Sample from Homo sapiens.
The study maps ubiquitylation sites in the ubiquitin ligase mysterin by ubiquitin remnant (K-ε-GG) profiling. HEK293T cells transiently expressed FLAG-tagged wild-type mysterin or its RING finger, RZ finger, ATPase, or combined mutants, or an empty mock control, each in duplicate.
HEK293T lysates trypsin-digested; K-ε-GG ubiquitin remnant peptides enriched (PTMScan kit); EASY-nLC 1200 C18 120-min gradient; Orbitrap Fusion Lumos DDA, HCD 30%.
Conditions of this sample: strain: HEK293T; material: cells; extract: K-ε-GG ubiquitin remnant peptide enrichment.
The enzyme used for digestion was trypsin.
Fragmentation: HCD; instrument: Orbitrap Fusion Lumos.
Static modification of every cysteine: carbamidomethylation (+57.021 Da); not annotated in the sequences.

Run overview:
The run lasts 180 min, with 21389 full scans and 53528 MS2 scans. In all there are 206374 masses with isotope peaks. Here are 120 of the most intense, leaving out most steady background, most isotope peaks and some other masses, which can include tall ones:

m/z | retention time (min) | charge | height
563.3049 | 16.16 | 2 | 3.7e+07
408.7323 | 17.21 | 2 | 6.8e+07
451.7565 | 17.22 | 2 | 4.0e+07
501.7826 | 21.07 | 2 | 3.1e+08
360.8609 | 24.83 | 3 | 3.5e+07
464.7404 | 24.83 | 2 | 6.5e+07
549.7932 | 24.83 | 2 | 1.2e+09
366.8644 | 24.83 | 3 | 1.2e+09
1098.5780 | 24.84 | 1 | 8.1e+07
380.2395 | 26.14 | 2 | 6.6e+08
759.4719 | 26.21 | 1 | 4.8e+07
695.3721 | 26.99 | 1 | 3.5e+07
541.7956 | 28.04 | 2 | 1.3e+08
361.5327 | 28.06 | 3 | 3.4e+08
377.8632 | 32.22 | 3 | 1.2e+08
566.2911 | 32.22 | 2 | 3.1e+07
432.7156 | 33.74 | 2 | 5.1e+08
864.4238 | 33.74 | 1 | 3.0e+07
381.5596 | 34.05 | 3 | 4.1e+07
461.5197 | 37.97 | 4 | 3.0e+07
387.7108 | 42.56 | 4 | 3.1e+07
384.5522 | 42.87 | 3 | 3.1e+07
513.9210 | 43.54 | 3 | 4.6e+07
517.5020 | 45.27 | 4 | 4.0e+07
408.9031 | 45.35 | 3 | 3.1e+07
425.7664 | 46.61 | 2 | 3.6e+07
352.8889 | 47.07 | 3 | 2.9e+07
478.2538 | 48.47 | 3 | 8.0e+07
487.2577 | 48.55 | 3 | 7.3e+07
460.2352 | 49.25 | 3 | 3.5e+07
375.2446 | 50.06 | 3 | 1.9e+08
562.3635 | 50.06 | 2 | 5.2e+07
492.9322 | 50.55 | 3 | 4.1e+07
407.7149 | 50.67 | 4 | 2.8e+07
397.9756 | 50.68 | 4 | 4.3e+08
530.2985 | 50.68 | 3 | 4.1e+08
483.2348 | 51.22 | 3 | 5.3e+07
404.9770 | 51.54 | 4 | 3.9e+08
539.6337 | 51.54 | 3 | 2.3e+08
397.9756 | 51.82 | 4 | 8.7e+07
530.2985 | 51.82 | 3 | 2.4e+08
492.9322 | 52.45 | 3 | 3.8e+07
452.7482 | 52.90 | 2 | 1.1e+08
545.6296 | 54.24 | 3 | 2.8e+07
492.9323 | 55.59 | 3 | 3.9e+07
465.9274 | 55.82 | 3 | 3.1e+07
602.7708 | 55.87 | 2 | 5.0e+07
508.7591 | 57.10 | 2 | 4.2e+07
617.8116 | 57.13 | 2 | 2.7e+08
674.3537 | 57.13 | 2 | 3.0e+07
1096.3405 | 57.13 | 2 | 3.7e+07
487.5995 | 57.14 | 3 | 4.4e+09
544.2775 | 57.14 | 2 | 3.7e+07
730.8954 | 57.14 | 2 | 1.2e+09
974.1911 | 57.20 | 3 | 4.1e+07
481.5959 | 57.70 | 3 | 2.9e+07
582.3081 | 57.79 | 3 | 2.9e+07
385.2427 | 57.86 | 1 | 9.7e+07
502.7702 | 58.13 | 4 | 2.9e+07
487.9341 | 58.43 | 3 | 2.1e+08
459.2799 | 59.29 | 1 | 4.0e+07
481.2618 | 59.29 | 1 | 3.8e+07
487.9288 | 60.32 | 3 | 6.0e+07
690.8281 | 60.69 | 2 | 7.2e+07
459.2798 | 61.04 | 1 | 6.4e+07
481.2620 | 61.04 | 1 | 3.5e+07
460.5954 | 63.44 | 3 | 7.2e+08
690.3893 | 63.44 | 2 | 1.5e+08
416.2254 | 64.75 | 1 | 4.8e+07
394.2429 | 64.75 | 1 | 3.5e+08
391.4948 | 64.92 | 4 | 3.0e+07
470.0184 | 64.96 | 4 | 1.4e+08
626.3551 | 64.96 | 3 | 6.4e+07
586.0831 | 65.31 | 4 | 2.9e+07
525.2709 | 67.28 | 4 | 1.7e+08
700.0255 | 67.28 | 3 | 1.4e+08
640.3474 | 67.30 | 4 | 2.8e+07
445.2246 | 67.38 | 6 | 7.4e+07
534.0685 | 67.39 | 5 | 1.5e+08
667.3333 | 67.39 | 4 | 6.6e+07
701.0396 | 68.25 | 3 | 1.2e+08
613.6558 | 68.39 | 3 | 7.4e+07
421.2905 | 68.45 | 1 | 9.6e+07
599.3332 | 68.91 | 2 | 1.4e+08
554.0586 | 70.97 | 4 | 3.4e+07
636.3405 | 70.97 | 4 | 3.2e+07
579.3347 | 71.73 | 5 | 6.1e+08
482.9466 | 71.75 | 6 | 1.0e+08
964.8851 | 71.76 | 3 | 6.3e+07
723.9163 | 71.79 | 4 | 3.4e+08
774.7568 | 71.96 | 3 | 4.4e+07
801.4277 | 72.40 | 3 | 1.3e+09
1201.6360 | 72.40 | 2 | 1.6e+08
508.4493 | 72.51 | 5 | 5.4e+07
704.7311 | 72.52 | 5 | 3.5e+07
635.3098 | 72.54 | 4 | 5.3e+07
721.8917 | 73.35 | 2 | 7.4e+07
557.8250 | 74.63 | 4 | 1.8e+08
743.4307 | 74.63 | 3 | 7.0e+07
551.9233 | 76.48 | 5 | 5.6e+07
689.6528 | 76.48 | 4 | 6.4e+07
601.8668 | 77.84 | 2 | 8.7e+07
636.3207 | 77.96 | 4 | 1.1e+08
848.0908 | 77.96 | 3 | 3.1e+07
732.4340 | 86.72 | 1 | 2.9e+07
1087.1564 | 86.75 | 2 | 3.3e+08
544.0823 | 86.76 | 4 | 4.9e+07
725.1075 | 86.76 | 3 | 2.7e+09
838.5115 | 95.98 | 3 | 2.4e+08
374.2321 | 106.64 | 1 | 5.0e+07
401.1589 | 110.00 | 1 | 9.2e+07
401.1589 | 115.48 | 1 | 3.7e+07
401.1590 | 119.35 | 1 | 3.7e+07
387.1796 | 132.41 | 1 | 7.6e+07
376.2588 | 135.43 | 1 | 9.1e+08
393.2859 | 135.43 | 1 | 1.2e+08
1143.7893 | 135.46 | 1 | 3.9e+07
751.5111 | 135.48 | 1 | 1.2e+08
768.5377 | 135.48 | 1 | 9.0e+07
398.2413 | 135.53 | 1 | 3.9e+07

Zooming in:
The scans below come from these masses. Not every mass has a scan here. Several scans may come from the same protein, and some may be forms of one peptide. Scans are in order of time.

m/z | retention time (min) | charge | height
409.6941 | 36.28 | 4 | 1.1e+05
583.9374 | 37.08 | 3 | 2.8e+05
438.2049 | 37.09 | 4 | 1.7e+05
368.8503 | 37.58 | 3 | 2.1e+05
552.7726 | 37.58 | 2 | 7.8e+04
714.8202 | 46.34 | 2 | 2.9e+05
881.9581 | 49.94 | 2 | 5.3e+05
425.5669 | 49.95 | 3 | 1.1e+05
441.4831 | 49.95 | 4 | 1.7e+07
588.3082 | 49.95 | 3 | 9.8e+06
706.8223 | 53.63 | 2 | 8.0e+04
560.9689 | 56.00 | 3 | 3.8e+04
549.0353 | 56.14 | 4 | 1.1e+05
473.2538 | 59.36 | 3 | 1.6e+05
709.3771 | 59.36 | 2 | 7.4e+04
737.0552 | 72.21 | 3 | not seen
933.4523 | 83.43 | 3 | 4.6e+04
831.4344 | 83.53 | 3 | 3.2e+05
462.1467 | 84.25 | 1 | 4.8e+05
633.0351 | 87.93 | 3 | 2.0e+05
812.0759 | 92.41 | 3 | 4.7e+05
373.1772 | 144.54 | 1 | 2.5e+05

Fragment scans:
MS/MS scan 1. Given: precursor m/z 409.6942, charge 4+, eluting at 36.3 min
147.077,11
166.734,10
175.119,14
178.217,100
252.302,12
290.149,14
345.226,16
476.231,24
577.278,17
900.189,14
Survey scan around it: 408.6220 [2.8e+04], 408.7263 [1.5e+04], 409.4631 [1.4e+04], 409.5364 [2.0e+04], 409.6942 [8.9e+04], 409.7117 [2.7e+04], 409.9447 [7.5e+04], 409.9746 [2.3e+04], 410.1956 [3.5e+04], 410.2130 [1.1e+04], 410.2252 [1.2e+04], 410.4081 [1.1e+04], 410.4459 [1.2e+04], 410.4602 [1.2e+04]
Candidate: KTPCGEGSK(+114.04)TWDR
Conf.: 65%
Close rivals: K(+114.04)TPCGEGSKTWDR (20%)
Localization is not certain.
Interpreted peaks for the first candidate:
  175.119 y1+
  290.149 y2+
  476.231 y3+
  577.278 y4+

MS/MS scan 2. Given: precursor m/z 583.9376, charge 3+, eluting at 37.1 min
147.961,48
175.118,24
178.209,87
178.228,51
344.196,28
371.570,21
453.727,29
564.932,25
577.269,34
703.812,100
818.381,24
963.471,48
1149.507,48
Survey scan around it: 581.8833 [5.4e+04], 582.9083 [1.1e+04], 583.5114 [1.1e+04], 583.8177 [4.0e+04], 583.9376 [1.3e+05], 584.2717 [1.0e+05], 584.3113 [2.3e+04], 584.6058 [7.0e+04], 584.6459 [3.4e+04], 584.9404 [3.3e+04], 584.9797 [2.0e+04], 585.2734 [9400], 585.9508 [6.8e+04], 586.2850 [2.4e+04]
Candidate: K(+114.04)TPCGEGSK(+114.04)TWDR
Conf.: 90%
Close rivals: none
Interpreted peaks:
  175.118 y1+
  344.196 b2+
  453.727 y6++
  577.269 y4+
  703.812 y11++
  963.471 y7+
  1149.507 y9+

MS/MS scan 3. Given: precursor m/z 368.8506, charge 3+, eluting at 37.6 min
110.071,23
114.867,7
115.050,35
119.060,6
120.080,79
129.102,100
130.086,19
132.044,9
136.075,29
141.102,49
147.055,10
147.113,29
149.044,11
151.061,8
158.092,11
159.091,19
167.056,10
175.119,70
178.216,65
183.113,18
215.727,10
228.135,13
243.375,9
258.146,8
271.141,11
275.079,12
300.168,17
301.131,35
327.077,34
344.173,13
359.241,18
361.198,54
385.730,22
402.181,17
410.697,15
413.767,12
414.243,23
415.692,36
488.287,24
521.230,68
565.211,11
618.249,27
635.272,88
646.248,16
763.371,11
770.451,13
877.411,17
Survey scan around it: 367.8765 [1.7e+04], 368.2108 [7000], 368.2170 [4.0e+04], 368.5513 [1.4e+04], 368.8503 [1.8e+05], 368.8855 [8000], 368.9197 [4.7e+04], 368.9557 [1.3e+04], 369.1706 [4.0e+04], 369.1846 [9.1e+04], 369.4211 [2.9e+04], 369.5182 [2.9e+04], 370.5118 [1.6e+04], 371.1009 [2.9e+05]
Candidate: INK(+114.04)NCWR
Conf.: 99%
Close rivals: none
Interpreted peaks:
  158.092 y1-NH3+
  159.091 immonium W
  175.119 y1+
  228.135 b2+
  344.173 y2-NH3+
  361.198 y2+
  521.230 y3+
  618.249 y4-NH3+
  635.272 y4+
  877.411 y5+

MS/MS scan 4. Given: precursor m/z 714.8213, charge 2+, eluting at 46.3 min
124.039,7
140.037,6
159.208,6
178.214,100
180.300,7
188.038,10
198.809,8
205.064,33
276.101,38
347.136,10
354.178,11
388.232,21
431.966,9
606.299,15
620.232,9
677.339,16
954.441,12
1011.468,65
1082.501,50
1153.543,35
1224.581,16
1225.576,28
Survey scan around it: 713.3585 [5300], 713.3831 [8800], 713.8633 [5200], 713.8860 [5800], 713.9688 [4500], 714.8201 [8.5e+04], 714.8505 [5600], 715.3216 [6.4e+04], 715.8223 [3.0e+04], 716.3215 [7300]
Candidate: GM(+15.99)AAAGNYAW(+31.99)VNR
Conf.: 90%
Close rivals: none
Interpreted peaks:
  205.064 b2+
  276.101 b3+
  347.136 b4+
  354.178 b5-CH4SO+
  388.232 y3+
  606.299 y4+
  677.339 y5+
  954.441 y7+
  1011.468 y8+
  1082.501 y9+
  1153.543 y10+
  1224.581 y11+

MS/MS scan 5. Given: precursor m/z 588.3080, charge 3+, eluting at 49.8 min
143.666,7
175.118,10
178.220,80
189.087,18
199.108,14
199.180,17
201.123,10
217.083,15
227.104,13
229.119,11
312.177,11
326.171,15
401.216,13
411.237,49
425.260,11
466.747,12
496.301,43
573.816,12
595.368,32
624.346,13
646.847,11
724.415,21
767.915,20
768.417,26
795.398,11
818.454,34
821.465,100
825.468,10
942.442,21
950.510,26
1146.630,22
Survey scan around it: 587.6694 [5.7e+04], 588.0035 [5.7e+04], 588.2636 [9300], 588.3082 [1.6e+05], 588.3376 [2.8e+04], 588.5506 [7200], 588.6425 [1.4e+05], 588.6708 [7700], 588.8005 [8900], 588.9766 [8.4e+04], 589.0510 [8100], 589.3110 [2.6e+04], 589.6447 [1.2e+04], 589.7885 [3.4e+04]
Candidate: DTGK(+114.04)TPVEPEVAIHR
Conf.: 99%
Close rivals: none
Interpreted peaks:
  175.118 y1+
  189.087 a2+
  199.108 TP internal
  201.123 VE-CO internal
  217.083 b2+
  227.104 EP internal
  229.119 VE internal
  312.177 y2+
  326.171 PVE internal
  401.216 TGK(+114.04) internal
  411.237 y7++
  425.260 y3+
  466.747 y8-H2O++
  496.301 y4+
  573.816 y10++
  595.368 y5+
  624.346 y11++
  724.415 y6+
  795.398 b7-H2O+
  821.465 y7+
  942.442 b8+
  950.510 y8+
  1146.630 y10+

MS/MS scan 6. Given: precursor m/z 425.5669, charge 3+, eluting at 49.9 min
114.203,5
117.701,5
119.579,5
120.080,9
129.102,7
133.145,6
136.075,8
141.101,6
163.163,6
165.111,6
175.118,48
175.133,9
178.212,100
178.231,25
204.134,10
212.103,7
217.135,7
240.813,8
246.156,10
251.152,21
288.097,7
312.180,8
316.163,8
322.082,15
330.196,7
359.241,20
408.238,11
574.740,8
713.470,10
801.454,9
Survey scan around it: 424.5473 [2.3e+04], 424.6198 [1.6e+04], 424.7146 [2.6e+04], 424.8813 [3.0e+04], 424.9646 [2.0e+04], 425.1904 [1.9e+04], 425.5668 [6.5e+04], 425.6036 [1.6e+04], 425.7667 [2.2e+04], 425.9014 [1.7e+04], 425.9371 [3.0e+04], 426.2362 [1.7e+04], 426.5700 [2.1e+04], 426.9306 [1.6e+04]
Candidate: QTPFAEK(+114.04)LAR
Conf.: 90%
Close rivals: none
Interpreted peaks:
  120.080 immonium F
  175.118 y1+
  212.103 b2-H2O+
  246.156 y2+
  359.241 y3+
  801.454 y6+

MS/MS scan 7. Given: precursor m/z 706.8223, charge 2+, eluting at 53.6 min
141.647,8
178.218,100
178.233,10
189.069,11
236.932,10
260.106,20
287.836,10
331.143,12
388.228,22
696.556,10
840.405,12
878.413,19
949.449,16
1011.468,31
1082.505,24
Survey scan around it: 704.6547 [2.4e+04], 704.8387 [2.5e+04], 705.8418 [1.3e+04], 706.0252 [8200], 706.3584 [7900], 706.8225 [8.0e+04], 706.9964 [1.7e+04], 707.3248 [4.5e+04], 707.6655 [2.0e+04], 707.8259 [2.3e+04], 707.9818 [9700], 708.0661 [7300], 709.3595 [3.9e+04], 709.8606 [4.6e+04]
Against scan 4, this peptide measures about 16.00 Da lighter. Recurring here: that scan's y3+, y8+ and y9+. Shifted by that mass: that scan's b2+ to 189.069, b3+ to 260.106, b4+ to 331.143.
Candidate: GMAAAGNYAW(+31.99)VNR
Conf.: 85%
Close rivals: none
Interpreted peaks:
  189.069 b2+
  260.106 b3+
  331.143 b4+
  388.228 y3+
  840.405 y6+
  1011.468 y8+
  1082.505 y9+

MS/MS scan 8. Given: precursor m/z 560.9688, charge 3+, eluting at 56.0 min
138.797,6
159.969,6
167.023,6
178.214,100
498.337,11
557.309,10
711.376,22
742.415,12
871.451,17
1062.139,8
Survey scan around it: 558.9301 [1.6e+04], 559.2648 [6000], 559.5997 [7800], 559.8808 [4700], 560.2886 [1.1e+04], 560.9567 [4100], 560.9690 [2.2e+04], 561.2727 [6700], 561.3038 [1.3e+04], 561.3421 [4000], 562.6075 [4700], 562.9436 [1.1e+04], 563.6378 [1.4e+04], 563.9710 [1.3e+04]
Candidate: TK(+114.04)AAAPGVEDEPLLR
Conf.: 90%
Close rivals: none
Interpreted peaks:
  498.337 y4+
  557.309 b5+
  711.376 b7+
  742.415 y6+
  871.451 y7+

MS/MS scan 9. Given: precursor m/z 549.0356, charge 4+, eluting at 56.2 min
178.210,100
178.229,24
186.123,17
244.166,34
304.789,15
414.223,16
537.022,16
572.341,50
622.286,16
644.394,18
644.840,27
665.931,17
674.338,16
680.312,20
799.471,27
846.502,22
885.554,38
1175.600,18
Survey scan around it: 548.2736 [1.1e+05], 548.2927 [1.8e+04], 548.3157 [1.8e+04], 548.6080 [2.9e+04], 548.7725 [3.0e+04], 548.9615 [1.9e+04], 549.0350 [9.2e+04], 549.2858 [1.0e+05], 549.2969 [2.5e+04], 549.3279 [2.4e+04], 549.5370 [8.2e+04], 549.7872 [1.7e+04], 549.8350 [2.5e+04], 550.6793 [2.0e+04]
Candidate: YPVESSK(+114.04)SASPFNLAEKPK
Conf.: 60%
Close rivals: none
Interpreted peaks:
  244.166 y2+
  572.341 y5+
  644.840 y12++
  799.471 y7+

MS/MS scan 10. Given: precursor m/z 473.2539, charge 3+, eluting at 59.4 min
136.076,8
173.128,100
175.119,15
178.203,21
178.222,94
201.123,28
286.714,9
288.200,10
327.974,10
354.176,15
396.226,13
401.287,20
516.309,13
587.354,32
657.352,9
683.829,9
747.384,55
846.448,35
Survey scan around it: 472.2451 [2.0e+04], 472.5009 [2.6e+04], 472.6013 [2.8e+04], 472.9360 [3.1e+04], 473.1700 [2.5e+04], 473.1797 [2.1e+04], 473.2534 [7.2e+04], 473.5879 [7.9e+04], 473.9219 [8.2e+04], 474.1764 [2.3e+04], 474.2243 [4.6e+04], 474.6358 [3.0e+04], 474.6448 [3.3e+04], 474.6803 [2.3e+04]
Candidate: SLEK(+114.04)VCADLIR
Conf.: 99%
Close rivals: none
Interpreted peaks:
  173.128 a2+
  175.119 y1+
  201.123 b2+
  288.200 y2+
  401.287 y3+
  516.309 y4+
  587.354 y5+
  657.352 y10-NH3++
  747.384 y6+
  846.448 y7+

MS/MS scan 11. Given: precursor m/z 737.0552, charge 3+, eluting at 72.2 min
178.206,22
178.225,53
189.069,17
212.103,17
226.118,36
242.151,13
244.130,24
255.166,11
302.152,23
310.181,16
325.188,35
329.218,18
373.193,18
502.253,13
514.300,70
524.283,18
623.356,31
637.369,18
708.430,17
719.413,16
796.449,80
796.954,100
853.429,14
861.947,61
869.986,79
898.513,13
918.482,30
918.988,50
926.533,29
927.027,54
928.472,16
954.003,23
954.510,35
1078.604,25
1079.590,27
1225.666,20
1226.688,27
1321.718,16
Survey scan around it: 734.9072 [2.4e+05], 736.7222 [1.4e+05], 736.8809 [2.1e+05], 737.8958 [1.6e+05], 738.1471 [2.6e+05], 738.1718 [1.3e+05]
Candidate: unassigned

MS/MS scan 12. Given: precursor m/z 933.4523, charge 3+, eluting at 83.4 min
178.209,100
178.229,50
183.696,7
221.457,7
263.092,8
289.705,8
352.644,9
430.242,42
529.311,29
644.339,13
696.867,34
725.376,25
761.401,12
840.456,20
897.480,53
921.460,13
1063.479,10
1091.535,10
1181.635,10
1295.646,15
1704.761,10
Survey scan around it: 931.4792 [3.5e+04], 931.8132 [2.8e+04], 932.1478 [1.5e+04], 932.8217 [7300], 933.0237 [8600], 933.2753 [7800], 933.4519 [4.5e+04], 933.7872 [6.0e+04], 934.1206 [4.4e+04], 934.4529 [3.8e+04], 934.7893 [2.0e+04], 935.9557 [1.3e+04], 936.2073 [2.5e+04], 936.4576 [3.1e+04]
Candidate: (+42.01)-MEEK(+114.04)YGGDVLAGPGGGGGLGPVDVPSAR
Conf.: 90%
Close rivals: none
Interpreted peaks:
  430.242 y4+
  529.311 y5+
  644.339 y6+
  696.867 y16++
  725.376 y17++
  840.456 y8+
  897.480 y9+
  1181.635 y13+

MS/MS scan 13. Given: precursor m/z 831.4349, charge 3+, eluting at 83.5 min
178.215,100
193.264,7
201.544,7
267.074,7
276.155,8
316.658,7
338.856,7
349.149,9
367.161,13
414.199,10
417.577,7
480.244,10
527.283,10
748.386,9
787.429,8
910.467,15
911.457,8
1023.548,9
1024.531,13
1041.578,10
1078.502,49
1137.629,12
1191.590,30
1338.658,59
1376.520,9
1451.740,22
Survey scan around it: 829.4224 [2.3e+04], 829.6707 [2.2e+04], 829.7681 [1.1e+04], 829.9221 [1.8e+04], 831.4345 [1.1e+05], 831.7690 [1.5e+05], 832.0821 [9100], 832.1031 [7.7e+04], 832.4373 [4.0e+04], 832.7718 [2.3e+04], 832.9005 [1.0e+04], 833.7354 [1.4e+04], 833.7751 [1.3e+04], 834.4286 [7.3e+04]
Candidate: QATTIIADNIIFLSDQTK(+114.04)EKE
Conf.: 75%
Close rivals: QATTIIADNIIFLSDQTKEK(+114.04)E (10%)
Localization is not certain.
Interpreted peaks for the first candidate:
  276.155 y2+
  414.199 IADN internal
  748.386 y5+
  910.467 b9-H2O+
  911.457 b9-NH3+
  1023.548 b10-H2O+
  1024.531 b10-NH3+
  1078.502 y8+
  1191.590 y9+
  1338.658 y10+
  1451.740 y11+

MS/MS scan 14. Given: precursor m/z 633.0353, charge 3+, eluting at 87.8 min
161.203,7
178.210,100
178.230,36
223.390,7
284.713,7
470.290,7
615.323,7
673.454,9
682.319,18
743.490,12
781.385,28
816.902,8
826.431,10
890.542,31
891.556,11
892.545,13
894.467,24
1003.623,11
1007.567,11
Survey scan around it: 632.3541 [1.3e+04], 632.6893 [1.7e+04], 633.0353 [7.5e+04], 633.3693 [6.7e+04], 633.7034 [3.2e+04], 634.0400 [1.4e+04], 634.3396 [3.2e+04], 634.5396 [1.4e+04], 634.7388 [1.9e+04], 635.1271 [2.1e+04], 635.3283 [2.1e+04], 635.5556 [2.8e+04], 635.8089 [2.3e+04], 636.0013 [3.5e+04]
Candidate: SHTDQLVLIFAGK(+114.04)ILK
Conf.: 80%
Close rivals: SHTDQLVLIFAGKILK(+114.04) (5%)
Localization is not certain.
Interpreted peaks for the first candidate:
  682.319 b6+
  743.490 y6+
  781.385 b7+
  890.542 y7+
  894.467 b8+
  1003.623 y8+
  1007.567 b9+

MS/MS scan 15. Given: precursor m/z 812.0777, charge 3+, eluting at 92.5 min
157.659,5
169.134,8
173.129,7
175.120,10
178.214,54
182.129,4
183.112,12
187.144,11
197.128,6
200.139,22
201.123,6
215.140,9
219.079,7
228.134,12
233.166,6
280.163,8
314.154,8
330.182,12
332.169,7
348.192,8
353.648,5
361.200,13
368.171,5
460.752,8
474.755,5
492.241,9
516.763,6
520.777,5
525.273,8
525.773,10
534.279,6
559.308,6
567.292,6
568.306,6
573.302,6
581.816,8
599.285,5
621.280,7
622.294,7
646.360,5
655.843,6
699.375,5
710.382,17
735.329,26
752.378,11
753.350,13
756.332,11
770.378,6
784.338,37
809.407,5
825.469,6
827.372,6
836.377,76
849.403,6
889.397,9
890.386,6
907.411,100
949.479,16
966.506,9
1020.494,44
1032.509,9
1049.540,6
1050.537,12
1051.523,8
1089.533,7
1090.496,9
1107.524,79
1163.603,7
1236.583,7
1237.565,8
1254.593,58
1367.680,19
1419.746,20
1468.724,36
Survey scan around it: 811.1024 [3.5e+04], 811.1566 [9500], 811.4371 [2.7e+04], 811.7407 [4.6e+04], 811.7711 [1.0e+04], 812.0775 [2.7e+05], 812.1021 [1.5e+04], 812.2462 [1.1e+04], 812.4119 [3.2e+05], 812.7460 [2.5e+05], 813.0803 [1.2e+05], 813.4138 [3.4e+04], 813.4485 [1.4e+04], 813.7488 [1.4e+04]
Candidate: QVEGK(+114.04)NPVTIFSLATNEMWR
Conf.: 99%
Close rivals: none
Interpreted peaks:
  169.134 PV-CO internal
  173.129 VT-CO internal
  175.120 y1+
  183.112 VT-H2O internal
  187.144 TI-CO internal
  197.128 PV internal
  200.139 a2+
  201.123 VT internal
  215.140 TI internal
  228.134 b2+
  330.182 IFS-H2O internal
  348.192 IFS internal
  361.200 y2+
  368.171 y5++
  474.755 b8-H2O++
  492.241 y3+
  525.273 b9-H2O++
  525.773 b9-NH3++
  534.279 b9++
  581.816 b10-H2O++
  621.280 y4+
  655.843 b11-NH3++
  735.329 y5+
  752.378 b6-H2O+
  753.350 b6-NH3+
  770.378 b6+
  836.377 y6+
  889.397 y7-H2O+
  890.386 y7-NH3+
  907.411 y7+
  949.479 b8-NH3+
  966.506 b8+
  1020.494 y8+
  1049.540 b9-H2O+
  1050.537 b9-NH3+
  1089.533 y9-H2O+
  1090.496 y9-NH3+
  1107.524 y9+
  1163.603 b10-NH3+
  1236.583 y10-H2O+
  1237.565 y10-NH3+
  1254.593 y10+
  1367.680 y11+
  1468.724 y12+

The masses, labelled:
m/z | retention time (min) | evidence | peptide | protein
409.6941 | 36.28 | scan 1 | KTPCGEGSK(+114.04)TWDR (site uncertain) | RPS20
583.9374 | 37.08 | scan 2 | K(+114.04)TPCGEGSK(+114.04)TWDR | RPS20
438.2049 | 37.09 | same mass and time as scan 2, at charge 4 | K(+114.04)TPCGEGSK(+114.04)TWDR | RPS20
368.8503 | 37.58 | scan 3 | INK(+114.04)NCWR | RTCB
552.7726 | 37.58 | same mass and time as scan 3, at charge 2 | INK(+114.04)NCWR | RTCB
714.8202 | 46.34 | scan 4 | GM(+15.99)AAAGNYAW(+31.99)VNR | RTCB
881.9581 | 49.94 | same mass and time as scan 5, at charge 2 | DTGK(+114.04)TPVEPEVAIHR | RPS20
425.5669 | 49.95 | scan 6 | QTPFAEK(+114.04)LAR | MADD
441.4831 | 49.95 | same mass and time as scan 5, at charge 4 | DTGK(+114.04)TPVEPEVAIHR | RPS20
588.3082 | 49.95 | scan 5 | DTGK(+114.04)TPVEPEVAIHR | RPS20
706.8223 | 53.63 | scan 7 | GMAAAGNYAW(+31.99)VNR | RTCB
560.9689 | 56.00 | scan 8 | TK(+114.04)AAAPGVEDEPLLR | RRM2
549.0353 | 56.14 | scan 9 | YPVESSK(+114.04)SASPFNLAEKPK (uncertain) | ECPAS, if the peptide is right
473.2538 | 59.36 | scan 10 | SLEK(+114.04)VCADLIR | RPS20
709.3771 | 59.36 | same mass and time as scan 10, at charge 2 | SLEK(+114.04)VCADLIR | RPS20
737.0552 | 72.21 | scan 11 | not assigned | -
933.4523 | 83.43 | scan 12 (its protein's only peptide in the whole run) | (+42.01)-MEEK(+114.04)YGGDVLAGPGGGGGLGPVDVPSAR | SLC30A5 (rests on one peptide)
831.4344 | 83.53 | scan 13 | QATTIIADNIIFLSDQTK(+114.04)EKE (site uncertain) | SSBP1
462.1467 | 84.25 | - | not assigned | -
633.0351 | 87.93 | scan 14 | SHTDQLVLIFAGK(+114.04)ILK (site uncertain) | UBQLN1
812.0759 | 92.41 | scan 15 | QVEGK(+114.04)NPVTIFSLATNEMWR | SSBP1
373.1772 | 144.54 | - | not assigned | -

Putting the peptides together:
- Scans 1, 2, 5 and 10: 3 peptides of Small ribosomal subunit protein uS10 (RPS20, P60866). These scans cover residues 5-19, 31-41 and 67-79 of its 119 residues.
- Scans 3, 4 and 7: 2 peptides of RNA-splicing ligase RtcB homolog (RTCB, Q9Y3I0). These scans cover residues 15-21 and 309-321 of its 505 residues.
- Scans 13 and 15: 2 peptides of Single-stranded DNA-binding protein, mitochondrial (SSBP1, Q04837). These scans cover residues 47-66 and 128-148 of its 148 residues.